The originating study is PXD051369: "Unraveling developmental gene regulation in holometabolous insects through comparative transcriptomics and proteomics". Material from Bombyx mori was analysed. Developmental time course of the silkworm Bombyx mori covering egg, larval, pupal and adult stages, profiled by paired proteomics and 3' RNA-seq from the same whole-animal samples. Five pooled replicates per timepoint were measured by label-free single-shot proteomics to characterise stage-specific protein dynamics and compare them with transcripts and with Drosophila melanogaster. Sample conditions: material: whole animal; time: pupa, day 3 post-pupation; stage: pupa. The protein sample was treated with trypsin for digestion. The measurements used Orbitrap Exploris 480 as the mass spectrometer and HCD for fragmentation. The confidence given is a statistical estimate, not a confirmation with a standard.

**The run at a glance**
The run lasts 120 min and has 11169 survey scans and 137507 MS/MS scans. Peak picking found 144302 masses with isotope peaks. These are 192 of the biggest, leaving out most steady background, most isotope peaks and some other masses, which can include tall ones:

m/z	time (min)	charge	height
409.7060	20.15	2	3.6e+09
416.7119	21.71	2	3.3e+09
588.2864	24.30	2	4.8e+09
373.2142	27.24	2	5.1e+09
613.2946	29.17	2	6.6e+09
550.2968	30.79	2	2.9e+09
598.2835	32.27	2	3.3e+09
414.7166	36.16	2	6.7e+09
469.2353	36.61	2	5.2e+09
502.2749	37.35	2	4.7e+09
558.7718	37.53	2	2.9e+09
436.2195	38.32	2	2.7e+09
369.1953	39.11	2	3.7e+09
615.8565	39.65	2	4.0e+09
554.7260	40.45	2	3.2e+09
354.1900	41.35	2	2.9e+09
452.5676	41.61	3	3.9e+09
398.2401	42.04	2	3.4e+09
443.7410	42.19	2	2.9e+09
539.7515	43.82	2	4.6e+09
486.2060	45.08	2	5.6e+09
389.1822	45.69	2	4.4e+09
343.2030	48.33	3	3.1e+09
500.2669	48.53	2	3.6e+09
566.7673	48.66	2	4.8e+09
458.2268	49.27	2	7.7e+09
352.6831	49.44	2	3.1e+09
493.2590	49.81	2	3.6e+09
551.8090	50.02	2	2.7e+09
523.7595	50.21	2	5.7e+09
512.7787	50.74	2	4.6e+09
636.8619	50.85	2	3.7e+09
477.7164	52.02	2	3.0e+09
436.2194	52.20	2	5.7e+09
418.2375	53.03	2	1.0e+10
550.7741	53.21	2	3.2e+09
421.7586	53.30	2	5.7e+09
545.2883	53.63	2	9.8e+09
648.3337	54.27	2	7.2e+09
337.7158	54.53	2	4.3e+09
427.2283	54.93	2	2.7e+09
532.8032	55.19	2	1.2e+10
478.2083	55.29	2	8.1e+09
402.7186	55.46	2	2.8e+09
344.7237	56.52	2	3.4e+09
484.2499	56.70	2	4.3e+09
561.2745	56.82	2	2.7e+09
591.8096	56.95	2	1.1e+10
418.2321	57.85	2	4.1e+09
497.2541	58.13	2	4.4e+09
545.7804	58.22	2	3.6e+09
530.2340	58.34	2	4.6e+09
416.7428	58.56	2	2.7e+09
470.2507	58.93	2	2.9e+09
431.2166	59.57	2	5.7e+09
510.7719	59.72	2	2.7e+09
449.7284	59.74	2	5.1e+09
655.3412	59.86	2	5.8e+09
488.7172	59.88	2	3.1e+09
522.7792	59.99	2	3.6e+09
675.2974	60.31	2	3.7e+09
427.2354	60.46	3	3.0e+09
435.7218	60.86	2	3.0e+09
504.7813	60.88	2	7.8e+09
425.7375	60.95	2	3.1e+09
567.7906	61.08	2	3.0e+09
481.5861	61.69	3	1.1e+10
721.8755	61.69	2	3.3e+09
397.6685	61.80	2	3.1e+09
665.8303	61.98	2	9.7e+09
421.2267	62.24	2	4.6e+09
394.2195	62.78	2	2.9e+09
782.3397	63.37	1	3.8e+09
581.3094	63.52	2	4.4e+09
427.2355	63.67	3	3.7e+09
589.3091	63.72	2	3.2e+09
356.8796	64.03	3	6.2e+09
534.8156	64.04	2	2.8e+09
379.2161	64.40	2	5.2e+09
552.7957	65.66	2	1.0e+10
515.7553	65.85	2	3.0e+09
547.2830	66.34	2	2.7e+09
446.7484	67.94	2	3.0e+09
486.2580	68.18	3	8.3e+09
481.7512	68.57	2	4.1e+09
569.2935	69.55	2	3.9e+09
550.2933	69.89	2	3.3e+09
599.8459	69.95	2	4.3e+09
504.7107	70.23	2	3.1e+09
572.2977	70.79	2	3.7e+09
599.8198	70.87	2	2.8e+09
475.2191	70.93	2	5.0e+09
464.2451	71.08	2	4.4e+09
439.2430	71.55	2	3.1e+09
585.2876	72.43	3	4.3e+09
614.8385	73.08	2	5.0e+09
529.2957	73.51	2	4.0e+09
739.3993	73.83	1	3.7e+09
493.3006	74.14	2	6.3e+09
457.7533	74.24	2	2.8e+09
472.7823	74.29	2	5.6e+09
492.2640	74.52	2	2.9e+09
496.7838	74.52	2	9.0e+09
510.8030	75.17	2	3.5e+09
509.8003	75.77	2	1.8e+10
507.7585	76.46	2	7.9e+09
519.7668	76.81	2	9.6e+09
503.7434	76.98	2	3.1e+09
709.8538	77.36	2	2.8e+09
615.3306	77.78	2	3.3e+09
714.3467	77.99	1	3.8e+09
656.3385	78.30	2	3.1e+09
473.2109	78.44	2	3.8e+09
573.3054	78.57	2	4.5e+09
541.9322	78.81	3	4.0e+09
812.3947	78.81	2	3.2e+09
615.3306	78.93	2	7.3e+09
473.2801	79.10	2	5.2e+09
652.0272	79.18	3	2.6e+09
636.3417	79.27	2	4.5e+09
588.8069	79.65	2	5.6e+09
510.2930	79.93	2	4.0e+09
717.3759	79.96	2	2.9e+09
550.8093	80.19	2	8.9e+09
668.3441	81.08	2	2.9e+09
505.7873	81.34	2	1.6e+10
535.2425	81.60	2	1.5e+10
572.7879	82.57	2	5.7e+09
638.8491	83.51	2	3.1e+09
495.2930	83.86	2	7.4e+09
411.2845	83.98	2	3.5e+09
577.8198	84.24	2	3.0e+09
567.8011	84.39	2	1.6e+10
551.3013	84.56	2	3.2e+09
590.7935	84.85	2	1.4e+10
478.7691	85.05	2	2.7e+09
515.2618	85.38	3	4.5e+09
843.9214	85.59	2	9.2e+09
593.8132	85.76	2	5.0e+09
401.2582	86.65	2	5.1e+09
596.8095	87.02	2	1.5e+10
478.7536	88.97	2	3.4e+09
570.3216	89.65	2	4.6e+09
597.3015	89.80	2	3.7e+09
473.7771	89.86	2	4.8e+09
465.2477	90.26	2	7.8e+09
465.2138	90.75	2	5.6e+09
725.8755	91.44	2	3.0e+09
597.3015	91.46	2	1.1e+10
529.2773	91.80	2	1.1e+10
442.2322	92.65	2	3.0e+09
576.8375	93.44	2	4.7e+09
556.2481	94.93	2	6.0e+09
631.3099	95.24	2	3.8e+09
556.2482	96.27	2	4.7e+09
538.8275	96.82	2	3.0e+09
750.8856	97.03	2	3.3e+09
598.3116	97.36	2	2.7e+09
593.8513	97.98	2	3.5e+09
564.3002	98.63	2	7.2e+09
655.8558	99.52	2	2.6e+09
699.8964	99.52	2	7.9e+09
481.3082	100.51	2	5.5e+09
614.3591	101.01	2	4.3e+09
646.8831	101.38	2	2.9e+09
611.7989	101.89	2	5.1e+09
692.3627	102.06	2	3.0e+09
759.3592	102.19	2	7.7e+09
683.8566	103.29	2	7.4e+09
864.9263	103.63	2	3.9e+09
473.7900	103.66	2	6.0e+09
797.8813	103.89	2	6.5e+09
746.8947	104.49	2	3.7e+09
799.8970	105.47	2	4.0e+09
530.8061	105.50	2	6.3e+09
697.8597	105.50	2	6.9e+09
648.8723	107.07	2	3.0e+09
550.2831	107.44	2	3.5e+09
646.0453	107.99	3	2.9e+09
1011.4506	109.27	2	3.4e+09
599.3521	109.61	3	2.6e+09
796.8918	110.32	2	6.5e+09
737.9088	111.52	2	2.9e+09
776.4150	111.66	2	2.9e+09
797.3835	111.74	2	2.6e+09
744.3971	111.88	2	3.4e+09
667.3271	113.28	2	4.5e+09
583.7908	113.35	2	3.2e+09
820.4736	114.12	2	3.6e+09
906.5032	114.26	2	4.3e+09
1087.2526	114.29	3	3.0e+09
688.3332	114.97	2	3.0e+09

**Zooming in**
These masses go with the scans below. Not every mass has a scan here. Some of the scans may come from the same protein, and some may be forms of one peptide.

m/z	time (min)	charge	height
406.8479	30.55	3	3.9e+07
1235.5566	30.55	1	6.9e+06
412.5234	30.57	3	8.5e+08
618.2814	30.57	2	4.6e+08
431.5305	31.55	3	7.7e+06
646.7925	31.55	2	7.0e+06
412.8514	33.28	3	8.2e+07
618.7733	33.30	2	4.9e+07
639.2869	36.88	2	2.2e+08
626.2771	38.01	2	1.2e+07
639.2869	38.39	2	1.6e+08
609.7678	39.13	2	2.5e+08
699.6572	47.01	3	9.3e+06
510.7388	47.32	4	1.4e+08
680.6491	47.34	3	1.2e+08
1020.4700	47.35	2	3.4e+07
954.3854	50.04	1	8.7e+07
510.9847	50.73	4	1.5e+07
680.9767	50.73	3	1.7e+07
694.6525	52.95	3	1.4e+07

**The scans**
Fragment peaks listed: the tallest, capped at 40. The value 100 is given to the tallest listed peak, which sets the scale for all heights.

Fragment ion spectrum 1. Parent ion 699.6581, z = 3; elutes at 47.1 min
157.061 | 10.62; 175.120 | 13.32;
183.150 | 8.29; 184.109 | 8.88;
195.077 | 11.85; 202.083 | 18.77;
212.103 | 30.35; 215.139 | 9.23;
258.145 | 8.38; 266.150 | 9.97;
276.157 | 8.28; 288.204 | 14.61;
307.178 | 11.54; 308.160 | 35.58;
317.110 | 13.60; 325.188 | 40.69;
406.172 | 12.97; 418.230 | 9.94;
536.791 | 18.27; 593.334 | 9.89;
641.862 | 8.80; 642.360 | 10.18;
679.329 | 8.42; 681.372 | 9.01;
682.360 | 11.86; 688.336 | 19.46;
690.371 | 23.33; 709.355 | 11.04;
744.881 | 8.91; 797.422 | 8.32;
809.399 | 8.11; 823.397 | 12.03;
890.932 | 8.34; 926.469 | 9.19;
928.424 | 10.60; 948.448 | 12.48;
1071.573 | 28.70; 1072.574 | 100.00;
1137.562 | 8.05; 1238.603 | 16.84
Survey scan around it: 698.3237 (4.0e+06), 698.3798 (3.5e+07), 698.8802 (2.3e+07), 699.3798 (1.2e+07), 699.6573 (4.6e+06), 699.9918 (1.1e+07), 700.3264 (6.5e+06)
Proposed peptides:
- SNDYELHTEK[+57.0215]NYEEIR (prob. 65%)
- SNDYELHTE[+57.0215]KNYEEIR (prob. 5%)
Fragment matches under the best match:
175.120: y1
288.204: y2
709.355: y5
823.397: y6
1137.562: y8
1238.603: y9
688.336: y10++
744.881: y11++
809.399: y12++
890.932: y13++
948.448: y14++
202.083: b2
317.110: b3
679.329: y10-H2O++

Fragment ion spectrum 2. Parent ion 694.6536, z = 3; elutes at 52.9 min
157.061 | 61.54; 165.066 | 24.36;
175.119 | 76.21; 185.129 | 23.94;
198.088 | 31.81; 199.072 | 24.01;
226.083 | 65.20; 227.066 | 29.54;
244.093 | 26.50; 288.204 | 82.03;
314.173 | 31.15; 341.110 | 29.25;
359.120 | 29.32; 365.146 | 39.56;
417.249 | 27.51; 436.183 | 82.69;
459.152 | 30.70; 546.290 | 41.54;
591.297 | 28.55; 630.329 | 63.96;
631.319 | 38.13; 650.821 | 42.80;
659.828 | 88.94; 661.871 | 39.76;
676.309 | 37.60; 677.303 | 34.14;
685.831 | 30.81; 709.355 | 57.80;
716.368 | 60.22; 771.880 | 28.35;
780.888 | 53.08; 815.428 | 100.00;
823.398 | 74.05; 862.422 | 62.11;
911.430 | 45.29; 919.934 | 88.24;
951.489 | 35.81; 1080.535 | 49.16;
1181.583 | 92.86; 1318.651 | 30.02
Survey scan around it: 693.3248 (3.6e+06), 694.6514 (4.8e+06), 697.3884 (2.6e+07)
Proposed peptides:
- [+42.0106]-SNDYELHTEKNYEEIR (prob. 80%)
Fragment matches:
175.119: y1
288.204: y2
417.249: y3
546.290: y4
709.355: y5
823.398: y6
951.489: y7
1080.535: y8
1181.583: y9
591.297: y9++
1318.651: y10
659.828: y10++
716.368: y11++
780.888: y12++
862.422: y13++
919.934: y14++
244.093: b2
359.120: b3
650.821: y10-H2O++
771.880: y12-H2O++
911.430: y14-NH3++
226.083: b2-H2O
227.066: b2-NH3
341.110: b3-H2O

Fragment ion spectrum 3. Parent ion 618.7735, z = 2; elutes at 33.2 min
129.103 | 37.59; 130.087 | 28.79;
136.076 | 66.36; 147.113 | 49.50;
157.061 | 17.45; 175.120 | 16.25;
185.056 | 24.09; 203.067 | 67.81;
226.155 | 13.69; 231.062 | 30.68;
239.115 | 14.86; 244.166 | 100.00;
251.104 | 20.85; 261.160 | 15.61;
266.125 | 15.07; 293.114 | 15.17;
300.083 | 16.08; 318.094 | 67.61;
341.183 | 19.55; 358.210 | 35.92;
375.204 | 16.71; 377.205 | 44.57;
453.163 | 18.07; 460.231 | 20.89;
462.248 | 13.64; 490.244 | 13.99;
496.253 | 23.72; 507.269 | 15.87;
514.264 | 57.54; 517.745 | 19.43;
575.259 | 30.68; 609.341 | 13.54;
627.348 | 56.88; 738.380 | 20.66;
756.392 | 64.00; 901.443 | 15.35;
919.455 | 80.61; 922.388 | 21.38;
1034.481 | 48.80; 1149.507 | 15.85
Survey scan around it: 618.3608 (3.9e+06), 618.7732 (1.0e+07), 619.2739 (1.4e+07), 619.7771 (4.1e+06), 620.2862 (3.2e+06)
Proposed peptides:
- SN[+0.9840]DYELHTEK (prob. 99%)
Fragment matches:
147.113: y1
377.205: y3
514.264: y4
627.348: y5
756.392: y6
919.455: y7
460.231: y7++
1034.481: y8
517.745: y8++
1149.507: y9
575.259: y9++
203.067: b2
318.094: b3
129.103: y1-H2O
130.087: y1-NH3
496.253: y4-H2O
609.341: y5-H2O
738.380: y6-H2O
901.443: y7-H2O
185.056: b2-H2O
300.083: b3-H2O
231.062: internal-N[+0.9840]D
239.115: internal-HT
293.114: internal-YE
136.076: Imm-Y

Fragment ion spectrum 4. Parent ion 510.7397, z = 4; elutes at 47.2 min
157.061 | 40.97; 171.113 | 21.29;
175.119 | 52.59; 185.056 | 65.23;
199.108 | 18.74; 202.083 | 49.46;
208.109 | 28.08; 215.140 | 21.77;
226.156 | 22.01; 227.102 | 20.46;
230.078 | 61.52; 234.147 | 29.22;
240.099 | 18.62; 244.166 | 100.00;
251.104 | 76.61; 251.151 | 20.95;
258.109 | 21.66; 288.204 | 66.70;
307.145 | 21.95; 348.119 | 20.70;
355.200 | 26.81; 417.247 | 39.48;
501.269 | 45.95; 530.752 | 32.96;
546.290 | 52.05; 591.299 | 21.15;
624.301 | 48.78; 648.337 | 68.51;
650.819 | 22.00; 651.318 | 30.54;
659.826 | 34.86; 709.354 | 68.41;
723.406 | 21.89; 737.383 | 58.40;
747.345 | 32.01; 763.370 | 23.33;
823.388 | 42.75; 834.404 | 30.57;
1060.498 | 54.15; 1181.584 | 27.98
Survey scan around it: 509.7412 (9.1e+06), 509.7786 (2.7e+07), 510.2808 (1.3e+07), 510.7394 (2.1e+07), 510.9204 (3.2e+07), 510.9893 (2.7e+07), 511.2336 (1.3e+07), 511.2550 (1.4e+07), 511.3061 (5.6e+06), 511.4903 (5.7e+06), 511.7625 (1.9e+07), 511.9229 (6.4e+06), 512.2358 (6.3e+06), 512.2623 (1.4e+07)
Proposed peptides:
- SNDYELHTEKNYEEIR (prob. 99%)
Fragment matches:
175.119: y1
288.204: y2
417.247: y3
546.290: y4
709.354: y5
1181.584: y9
591.299: y9++
659.826: y10++
202.083: b2
650.819: y10-H2O++
651.318: y10-NH3++
185.056: b2-NH3
Likely co-fragmented peptide: DNLKPEGEFEQPK, charge 3, m/z 510.92; its peaks: b2 230.078, y2 244.166, y4 501.269, y5 648.337, y7 834.404, y9 1060.498

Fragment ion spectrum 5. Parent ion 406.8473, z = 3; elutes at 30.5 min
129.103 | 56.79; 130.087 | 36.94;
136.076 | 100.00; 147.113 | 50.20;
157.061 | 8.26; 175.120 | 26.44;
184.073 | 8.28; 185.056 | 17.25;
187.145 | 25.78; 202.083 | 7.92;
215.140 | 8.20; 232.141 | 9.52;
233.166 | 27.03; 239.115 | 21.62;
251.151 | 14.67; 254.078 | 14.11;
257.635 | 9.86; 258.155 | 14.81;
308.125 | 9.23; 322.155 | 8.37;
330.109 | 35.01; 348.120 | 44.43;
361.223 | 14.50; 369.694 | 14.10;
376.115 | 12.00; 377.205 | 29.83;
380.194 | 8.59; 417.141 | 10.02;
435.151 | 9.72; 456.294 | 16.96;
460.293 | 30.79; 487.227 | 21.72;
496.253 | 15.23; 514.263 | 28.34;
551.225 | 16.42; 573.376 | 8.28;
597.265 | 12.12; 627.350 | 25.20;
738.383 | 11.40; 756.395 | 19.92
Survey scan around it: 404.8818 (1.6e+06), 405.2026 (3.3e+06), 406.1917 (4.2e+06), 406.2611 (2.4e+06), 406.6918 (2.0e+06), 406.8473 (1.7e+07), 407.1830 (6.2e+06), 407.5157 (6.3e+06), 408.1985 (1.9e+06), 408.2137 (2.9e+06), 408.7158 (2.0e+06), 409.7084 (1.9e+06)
Compared with scan 3, this peptide measures about 18.01 Da lighter. The peaks in common include that scan's y1, y3, y4, y5 and y6. Moved by the same mass: that scan's b2 to 185.056.
Proposed peptides:
- SN[-17.0265]DYELHTEK (prob. 50%)
Fragment matches:
147.113: y1
377.205: y3
514.263: y4
257.635: y4++
627.350: y5
756.395: y6
185.056: b2
129.103: y1-H2O
130.087: y1-NH3
496.253: y4-H2O
738.383: y6-H2O
369.694: y6-H2O++
157.061: a2
239.115: internal-HT
251.151: internal-LH
376.115: internal-N[-17.0265]DY
380.194: internal-ELH
136.076: Imm-Y

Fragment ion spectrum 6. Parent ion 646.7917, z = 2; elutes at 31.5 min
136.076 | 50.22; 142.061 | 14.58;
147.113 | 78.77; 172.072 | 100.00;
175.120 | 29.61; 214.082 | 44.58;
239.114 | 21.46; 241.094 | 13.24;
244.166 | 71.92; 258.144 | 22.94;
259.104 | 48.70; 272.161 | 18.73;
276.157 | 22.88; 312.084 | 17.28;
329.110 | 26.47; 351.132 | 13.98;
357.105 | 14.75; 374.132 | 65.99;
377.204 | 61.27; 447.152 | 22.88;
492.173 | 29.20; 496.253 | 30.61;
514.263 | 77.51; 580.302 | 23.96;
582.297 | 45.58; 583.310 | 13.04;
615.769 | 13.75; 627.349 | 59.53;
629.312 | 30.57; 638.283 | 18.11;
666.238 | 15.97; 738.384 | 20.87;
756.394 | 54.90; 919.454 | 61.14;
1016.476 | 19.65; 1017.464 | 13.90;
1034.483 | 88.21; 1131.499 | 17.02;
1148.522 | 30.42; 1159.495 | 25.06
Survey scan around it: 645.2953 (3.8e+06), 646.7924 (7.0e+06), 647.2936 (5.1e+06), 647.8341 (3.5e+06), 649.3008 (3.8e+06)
Against scan 3, this peptide measures about 56.04 Da heavier. Shared peaks include that scan's y1, y3, y4, y5, y6, y7 and y8. Shifted by that mass: scan 3's b2 to 259.104, b3 to 374.132.
Proposed peptides:
- [+57.0215]-SNDYELHTEK (prob. 90%)
Fragment matches:
147.113: y1
276.157: y2
377.204: y3
514.263: y4
627.349: y5
756.394: y6
919.454: y7
1034.483: y8
1148.522: y9
259.104: b2
374.132: b3
666.238: b5
258.144: y2-H2O
496.253: y4-H2O
738.384: y6-H2O
1016.476: y8-H2O
1017.464: y8-NH3
1131.499: y9-NH3
241.094: b2-H2O
357.105: b3-NH3
638.283: precursor-NH3++
239.114: internal-HT
136.076: Imm-Y

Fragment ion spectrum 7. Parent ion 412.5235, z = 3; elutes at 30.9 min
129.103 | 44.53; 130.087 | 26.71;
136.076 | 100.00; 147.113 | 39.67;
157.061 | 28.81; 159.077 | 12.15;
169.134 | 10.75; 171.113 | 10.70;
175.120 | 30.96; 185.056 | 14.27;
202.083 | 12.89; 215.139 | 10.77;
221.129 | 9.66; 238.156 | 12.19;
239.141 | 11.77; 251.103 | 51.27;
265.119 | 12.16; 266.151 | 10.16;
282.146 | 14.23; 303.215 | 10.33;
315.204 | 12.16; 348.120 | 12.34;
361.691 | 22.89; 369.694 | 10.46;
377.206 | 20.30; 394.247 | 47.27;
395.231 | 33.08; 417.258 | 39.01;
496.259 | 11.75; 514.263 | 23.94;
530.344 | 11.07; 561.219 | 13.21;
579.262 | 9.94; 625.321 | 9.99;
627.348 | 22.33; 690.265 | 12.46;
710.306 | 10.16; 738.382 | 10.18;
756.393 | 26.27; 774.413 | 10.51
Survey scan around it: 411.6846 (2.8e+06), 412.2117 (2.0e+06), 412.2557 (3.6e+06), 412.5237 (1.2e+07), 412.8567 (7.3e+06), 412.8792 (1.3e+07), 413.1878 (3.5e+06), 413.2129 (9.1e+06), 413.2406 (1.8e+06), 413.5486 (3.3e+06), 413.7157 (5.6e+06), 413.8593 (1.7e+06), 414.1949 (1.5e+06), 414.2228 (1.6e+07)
Against scan 6, this peptide measures about 57.02 Da lighter. Recurring here: that scan's y1, y3, y4, y5 and y6. Moved by the same mass: scan 6's b2 to 202.083.
Proposed peptides:
- SNDYELHTEK (prob. 99%)
Fragment matches:
147.113: y1
377.206: y3
514.263: y4
627.348: y5
756.393: y6
202.083: b2
129.103: y1-H2O
130.087: y1-NH3
496.259: y4-H2O
738.382: y6-H2O
369.694: y6-H2O++
185.056: b2-NH3
136.076: Imm-Y

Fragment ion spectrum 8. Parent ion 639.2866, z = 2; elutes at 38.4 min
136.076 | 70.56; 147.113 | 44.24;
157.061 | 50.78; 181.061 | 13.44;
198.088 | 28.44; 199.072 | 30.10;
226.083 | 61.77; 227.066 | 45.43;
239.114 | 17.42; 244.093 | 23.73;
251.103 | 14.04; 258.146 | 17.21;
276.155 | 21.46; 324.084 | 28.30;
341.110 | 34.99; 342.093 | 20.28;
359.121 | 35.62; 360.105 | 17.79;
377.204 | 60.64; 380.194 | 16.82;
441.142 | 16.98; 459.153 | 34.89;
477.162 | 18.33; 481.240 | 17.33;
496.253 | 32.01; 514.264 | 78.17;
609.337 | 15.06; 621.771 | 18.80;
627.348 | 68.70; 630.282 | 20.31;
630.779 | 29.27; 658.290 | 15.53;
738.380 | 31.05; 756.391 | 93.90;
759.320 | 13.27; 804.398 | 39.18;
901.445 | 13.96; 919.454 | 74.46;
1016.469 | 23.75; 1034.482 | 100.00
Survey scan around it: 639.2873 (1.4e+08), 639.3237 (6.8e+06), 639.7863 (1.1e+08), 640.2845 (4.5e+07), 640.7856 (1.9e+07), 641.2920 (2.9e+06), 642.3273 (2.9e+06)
Against scan 6, this peptide measures about 15.01 Da lighter. The peaks in common include that scan's y1, y2, y3, y4, y5, y6, y7 and y8. Moved by the same mass: scan 6's b2 to 244.093, b3 to 359.121.
Proposed peptides:
- [+42.0106]-SNDYELHTEK (prob. 85%)
Fragment matches:
147.113: y1
276.155: y2
377.204: y3
514.264: y4
627.348: y5
756.391: y6
919.454: y7
1034.482: y8
244.093: b2
359.121: b3
258.146: y2-H2O
496.253: y4-H2O
609.337: y5-H2O
738.380: y6-H2O
901.445: y7-H2O
1016.469: y8-H2O
226.083: b2-H2O
227.066: b2-NH3
341.110: b3-H2O
342.093: b3-NH3
630.282: precursor-H2O++
630.779: precursor-NH3++
239.114: internal-HT
380.194: internal-ELH
481.240: internal-ELHT
136.076: Imm-Y

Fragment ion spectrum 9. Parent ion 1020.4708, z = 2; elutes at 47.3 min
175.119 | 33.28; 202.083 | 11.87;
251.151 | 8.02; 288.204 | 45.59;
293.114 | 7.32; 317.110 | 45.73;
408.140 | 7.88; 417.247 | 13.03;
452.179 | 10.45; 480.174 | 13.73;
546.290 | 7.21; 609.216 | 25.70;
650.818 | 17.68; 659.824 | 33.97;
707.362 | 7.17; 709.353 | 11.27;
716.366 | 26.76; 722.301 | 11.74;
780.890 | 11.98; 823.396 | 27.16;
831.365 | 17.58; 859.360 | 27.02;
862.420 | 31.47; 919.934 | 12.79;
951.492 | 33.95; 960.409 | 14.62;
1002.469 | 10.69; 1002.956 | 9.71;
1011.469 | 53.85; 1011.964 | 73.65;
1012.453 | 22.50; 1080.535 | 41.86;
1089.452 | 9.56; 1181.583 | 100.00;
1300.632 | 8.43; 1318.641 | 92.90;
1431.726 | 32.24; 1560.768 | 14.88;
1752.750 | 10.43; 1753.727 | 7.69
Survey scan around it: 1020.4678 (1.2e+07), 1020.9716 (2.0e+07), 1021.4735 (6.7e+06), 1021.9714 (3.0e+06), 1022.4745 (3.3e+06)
Same neutral mass as scan 4, in a different charge state and at about the same time. The peaks in common include scan 4's b2, y1, y2, y3, y4, y5, y9 and y10++.
Proposed peptides:
- SNDYELHTEKNYEEIR (prob. 99%)
Fragment matches:
175.119: y1
288.204: y2
417.247: y3
546.290: y4
709.353: y5
823.396: y6
951.492: y7
1080.535: y8
1181.583: y9
1318.641: y10
659.824: y10++
1431.726: y11
716.366: y11++
1560.768: y12
780.890: y12++
862.420: y13++
919.934: y14++
202.083: b2
317.110: b3
480.174: b4
609.216: b5
722.301: b6
859.360: b7
960.409: b8
1089.452: b9
1752.750: b14
1300.632: y10-H2O
650.818: y10-H2O++
707.362: y11-H2O++
452.179: a4
831.365: a7
1011.469: precursor-H2O++
1011.964: precursor-NH3++
251.151: internal-LH
293.114: internal-YE
408.140: internal-DYE

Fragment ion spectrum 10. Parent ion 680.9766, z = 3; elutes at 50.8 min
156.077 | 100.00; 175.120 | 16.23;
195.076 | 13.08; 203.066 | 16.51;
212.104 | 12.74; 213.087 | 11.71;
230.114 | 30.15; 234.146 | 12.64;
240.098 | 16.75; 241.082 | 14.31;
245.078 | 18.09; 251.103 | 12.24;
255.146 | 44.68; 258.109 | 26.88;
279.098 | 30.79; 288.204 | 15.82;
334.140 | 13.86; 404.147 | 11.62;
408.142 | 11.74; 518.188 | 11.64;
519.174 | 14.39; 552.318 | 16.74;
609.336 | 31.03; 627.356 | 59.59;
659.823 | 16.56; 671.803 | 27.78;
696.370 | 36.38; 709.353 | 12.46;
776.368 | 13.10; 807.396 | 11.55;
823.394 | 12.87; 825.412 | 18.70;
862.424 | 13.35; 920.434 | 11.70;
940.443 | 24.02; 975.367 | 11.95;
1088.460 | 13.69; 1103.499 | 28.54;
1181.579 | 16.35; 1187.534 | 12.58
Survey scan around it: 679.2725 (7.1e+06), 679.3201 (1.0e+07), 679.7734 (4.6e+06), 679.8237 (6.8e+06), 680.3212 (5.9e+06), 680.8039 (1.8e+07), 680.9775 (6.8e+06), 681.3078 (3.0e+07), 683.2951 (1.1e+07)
Compared with scan 4, the neutral mass is about 0.98 Da heavier. The peaks in common include that scan's y1, y2, y5, y9 and y10++. Shifted by that mass: that scan's b2 to 203.066.
Proposed peptides:
- SN[+0.9840]DYELHTEKNYEEIR (prob. 85%)
Fragment matches:
175.120: y1
288.204: y2
709.353: y5
823.394: y6
1181.579: y9
659.823: y10++
862.424: y13++
203.066: b2

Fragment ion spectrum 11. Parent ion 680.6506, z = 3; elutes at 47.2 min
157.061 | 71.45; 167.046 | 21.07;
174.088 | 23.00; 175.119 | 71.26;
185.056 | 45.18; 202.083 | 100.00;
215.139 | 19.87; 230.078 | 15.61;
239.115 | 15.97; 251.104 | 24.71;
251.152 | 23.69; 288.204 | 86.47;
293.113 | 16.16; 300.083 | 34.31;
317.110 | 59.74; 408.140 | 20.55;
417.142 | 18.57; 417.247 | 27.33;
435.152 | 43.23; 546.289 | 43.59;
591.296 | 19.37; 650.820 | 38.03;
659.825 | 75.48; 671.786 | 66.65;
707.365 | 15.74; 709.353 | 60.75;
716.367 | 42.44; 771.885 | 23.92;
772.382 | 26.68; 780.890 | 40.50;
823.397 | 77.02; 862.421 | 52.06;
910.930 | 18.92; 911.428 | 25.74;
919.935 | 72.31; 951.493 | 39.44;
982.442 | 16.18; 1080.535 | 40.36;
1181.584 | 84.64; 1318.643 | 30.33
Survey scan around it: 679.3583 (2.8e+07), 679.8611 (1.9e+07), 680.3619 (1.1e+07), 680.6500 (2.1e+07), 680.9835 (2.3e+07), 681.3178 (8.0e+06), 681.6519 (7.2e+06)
Same neutral mass as scan 4, in a different charge state and at about the same time. Recurring here: scan 4's y1, y2, y3, y4, y5, y9, y9++ and y10++.
Proposed peptides:
- SNDYELHTEKNYEEIR (prob. 99%)
Fragment matches:
175.119: y1
288.204: y2
417.247: y3
546.289: y4
709.353: y5
823.397: y6
951.493: y7
1080.535: y8
1181.584: y9
591.296: y9++
1318.643: y10
659.825: y10++
716.367: y11++
780.890: y12++
862.421: y13++
919.935: y14++
202.083: b2
317.110: b3
650.820: y10-H2O++
707.365: y11-H2O++
771.885: y12-H2O++
772.382: y12-NH3++
910.930: y14-H2O++
911.428: y14-NH3++
185.056: b2-NH3
300.083: b3-NH3
174.088: a2
230.078: internal-ND
239.115: internal-HT
251.152: internal-LH
293.113: internal-YE
408.140: internal-DYE

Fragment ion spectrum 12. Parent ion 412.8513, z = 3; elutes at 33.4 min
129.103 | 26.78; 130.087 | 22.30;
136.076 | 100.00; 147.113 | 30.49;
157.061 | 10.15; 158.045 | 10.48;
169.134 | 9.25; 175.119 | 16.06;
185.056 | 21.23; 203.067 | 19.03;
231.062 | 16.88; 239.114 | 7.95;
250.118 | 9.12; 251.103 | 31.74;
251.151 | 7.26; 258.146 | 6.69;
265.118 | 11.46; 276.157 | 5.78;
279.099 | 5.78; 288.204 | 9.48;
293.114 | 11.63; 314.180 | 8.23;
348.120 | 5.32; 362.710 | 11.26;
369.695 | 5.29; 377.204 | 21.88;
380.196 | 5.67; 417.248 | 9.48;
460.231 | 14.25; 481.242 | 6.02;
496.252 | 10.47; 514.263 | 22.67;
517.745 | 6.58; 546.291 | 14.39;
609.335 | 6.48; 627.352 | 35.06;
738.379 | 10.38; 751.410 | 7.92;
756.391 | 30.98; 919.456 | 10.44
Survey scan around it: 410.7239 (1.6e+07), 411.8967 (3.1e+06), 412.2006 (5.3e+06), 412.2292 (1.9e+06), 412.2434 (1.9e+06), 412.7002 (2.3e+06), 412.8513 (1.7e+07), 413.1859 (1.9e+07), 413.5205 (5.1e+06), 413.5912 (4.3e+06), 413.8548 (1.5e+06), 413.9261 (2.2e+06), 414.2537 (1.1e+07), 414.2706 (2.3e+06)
Same neutral mass as scan 3, at another charge and at about the same time. The peaks in common include that scan's y1, y3, y4, y5, y6, y7, y7++ and y8++.
Proposed peptides:
- SN[+0.9840]DYELHTEK (prob. 95%)
Fragment matches:
147.113: y1
276.157: y2
377.204: y3
514.263: y4
627.352: y5
314.180: y5++
756.391: y6
919.456: y7
460.231: y7++
517.745: y8++
203.067: b2
129.103: y1-H2O
130.087: y1-NH3
258.146: y2-H2O
496.252: y4-H2O
609.335: y5-H2O
738.379: y6-H2O
369.695: y6-H2O++
185.056: b2-H2O
231.062: internal-N[+0.9840]D
239.114: internal-HT
251.103: internal-DY-CO
251.151: internal-LH
265.118: internal-YE-CO
279.099: internal-DY
293.114: internal-YE
380.196: internal-ELH
481.242: internal-ELHT
136.076: Imm-Y

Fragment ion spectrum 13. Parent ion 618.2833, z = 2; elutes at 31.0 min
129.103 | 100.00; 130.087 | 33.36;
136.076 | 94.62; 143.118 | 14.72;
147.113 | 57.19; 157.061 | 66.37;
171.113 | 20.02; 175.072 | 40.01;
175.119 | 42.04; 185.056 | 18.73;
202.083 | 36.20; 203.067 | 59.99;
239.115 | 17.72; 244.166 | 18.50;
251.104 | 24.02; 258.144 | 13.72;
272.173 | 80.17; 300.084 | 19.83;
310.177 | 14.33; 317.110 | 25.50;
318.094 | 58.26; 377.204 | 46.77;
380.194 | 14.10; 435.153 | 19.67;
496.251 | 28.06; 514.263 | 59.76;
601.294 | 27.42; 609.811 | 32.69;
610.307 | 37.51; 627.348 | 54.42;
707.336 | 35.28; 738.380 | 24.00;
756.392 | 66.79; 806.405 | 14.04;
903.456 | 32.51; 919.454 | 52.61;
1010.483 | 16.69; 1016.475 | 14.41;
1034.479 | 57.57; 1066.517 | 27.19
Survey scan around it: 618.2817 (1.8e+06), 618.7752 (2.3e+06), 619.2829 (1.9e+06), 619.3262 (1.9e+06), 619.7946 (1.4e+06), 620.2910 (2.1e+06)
Same neutral mass as scan 7, in a different charge state and at about the same time. Recurring here: that scan's b2, y1, y3, y4, y5 and y6.
Proposed peptides:
- SNDYELHTEK (prob. 99%)
Fragment matches:
147.113: y1
377.204: y3
514.263: y4
627.348: y5
756.392: y6
919.454: y7
1034.479: y8
202.083: b2
317.110: b3
129.103: y1-H2O
130.087: y1-NH3
258.144: y2-H2O
496.251: y4-H2O
738.380: y6-H2O
1016.475: y8-H2O
185.056: b2-NH3
300.084: b3-NH3
239.115: internal-HT
380.194: internal-ELH
136.076: Imm-Y

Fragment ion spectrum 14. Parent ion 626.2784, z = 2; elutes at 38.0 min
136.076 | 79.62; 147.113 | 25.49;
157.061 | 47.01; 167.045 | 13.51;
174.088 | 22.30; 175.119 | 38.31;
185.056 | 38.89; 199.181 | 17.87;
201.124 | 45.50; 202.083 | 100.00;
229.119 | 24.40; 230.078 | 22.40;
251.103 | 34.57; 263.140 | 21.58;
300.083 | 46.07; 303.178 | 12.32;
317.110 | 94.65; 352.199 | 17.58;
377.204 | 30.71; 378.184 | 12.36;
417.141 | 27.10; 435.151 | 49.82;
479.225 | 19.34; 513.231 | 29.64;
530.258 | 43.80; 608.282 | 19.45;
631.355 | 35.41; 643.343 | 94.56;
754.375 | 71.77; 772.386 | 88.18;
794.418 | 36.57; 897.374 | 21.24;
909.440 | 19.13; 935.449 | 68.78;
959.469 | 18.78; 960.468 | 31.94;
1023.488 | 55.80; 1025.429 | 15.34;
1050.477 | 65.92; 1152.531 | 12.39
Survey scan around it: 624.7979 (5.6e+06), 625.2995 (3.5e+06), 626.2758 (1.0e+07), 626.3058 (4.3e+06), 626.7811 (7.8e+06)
Against scan 13, this peptide measures about 15.99 Da heavier. Recurring here: that scan's b2, b3, y1 and y3. Moved by the same mass: that scan's y4 to 530.258, y5 to 643.343, y6 to 772.386, y7 to 935.449, y8 to 1050.477.
Proposed peptides:
- SNDYELH[+15.9949]TEK (prob. 90%)
Fragment matches:
147.113: y1
377.204: y3
530.258: y4
643.343: y5
772.386: y6
935.449: y7
1050.477: y8
202.083: b2
317.110: b3
513.231: y4-NH3
754.375: y6-H2O
378.184: y6-NH3++
185.056: b2-NH3
300.083: b3-NH3
174.088: a2
230.078: internal-ND
136.076: Imm-Y

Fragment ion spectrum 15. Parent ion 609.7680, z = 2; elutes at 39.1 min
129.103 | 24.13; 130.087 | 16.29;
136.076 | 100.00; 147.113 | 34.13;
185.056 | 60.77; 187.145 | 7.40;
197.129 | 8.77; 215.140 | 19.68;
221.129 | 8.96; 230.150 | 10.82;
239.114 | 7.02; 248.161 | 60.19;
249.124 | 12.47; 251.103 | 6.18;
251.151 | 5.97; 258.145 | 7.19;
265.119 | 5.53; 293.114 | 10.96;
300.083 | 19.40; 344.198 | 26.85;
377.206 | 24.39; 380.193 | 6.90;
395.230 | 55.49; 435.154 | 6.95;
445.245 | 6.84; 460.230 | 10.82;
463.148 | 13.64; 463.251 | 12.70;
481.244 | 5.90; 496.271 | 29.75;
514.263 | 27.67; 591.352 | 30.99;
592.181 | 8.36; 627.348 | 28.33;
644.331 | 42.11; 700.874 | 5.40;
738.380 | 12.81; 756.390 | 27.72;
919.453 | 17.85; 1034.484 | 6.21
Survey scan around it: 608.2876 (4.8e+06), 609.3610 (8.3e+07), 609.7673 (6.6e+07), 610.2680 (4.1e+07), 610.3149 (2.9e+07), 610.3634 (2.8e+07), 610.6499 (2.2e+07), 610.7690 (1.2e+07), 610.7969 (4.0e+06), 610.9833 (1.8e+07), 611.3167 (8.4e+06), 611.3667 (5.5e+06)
Compared with scan 7, this peptide measures about 17.03 Da lighter. Shared peaks include that scan's y1, y3, y4, y5 and y6. Shifted by that mass: that scan's b2 to 185.056.
Proposed peptides:
- SN[-17.0265]DYELHTEK (prob. 75%)
Fragment matches:
147.113: y1
377.206: y3
514.263: y4
627.348: y5
756.390: y6
919.453: y7
460.230: y7++
1034.484: y8
185.056: b2
300.083: b3
463.148: b4
129.103: y1-H2O
130.087: y1-NH3
258.145: y2-H2O
738.380: y6-H2O
435.154: a4
239.114: internal-HT
251.151: internal-LH
265.119: internal-YE-CO
293.114: internal-YE
380.193: internal-ELH
481.244: internal-ELHT
136.076: Imm-Y

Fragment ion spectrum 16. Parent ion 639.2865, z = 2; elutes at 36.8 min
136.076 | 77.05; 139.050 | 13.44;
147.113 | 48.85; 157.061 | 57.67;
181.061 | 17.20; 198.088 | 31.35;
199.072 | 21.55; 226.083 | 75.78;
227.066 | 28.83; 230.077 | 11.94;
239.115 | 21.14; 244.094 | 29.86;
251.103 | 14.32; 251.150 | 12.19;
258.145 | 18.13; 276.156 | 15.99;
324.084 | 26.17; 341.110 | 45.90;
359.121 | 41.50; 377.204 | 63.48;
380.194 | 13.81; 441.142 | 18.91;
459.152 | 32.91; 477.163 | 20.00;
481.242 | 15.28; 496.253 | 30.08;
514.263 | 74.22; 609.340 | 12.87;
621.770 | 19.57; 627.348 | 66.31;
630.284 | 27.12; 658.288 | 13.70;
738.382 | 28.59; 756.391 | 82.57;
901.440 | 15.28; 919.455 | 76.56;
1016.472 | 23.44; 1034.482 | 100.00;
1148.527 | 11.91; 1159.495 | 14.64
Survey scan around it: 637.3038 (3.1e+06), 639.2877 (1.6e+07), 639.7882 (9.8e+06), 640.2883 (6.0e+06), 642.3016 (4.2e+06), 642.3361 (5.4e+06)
The same precursor as scan 8, but 2 min earlier. The peaks in common include that scan's y1, y2, y3, y4, y5, y6, y7 and y8.
Proposed peptides:
- [+42.0106]-SNDYELHTEK (prob. 90%)
Fragment matches:
147.113: y1
276.156: y2
377.204: y3
514.263: y4
627.348: y5
756.391: y6
919.455: y7
1034.482: y8
1148.527: y9
244.094: b2
359.121: b3
258.145: y2-H2O
496.253: y4-H2O
609.340: y5-H2O
738.382: y6-H2O
901.440: y7-H2O
1016.472: y8-H2O
226.083: b2-H2O
227.066: b2-NH3
341.110: b3-H2O
630.284: precursor-H2O++
230.077: internal-ND
239.115: internal-HT
251.150: internal-LH
380.194: internal-ELH
481.242: internal-ELHT
136.076: Imm-Y

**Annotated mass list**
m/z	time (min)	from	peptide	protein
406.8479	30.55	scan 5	SN[-17.0265]DYELHTEK (uncertain)	Arylphorin (G9I6Y1), if the peptide is right
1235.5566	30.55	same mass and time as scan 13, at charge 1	SNDYELHTEK	Arylphorin (G9I6Y1)
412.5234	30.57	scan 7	SNDYELHTEK	Arylphorin (G9I6Y1)
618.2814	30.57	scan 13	SNDYELHTEK	Arylphorin (G9I6Y1)
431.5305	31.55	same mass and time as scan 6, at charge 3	[+57.0215]-SNDYELHTEK	Arylphorin (G9I6Y1)
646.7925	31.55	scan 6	[+57.0215]-SNDYELHTEK	Arylphorin (G9I6Y1)
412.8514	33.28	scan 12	SN[+0.9840]DYELHTEK	Arylphorin (G9I6Y1)
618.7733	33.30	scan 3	SN[+0.9840]DYELHTEK	Arylphorin (G9I6Y1)
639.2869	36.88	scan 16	[+42.0106]-SNDYELHTEK	Arylphorin (G9I6Y1)
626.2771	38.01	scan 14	SNDYELH[+15.9949]TEK	Arylphorin (G9I6Y1)
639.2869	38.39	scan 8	[+42.0106]-SNDYELHTEK	Arylphorin (G9I6Y1)
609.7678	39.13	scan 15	SN[-17.0265]DYELHTEK (uncertain)	Arylphorin (G9I6Y1), if the peptide is right
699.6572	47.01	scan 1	SNDYELHTEK[+57.0215]NYEEIR (uncertain)	Arylphorin (G9I6Y1), if the peptide is right
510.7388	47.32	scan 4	SNDYELHTEKNYEEIR	Arylphorin (G9I6Y1)
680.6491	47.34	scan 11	SNDYELHTEKNYEEIR	Arylphorin (G9I6Y1)
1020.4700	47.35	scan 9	SNDYELHTEKNYEEIR	Arylphorin (G9I6Y1)
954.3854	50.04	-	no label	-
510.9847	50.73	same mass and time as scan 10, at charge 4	SN[+0.9840]DYELHTEKNYEEIR	Arylphorin (G9I6Y1)
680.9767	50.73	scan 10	SN[+0.9840]DYELHTEKNYEEIR	Arylphorin (G9I6Y1)
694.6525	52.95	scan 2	[+42.0106]-SNDYELHTEKNYEEIR (uncertain)	Arylphorin (G9I6Y1), if the peptide is right

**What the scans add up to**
- Scans 3, 4, 6, 7, 8, 9, 10, 11, 12, 13, 14 and 16: 2 peptides of Arylphorin (100862800, G9I6Y1). These scans cover residues 313-328 of its 696 residues. Scans 1, 2, 5 and 15 may belong here too.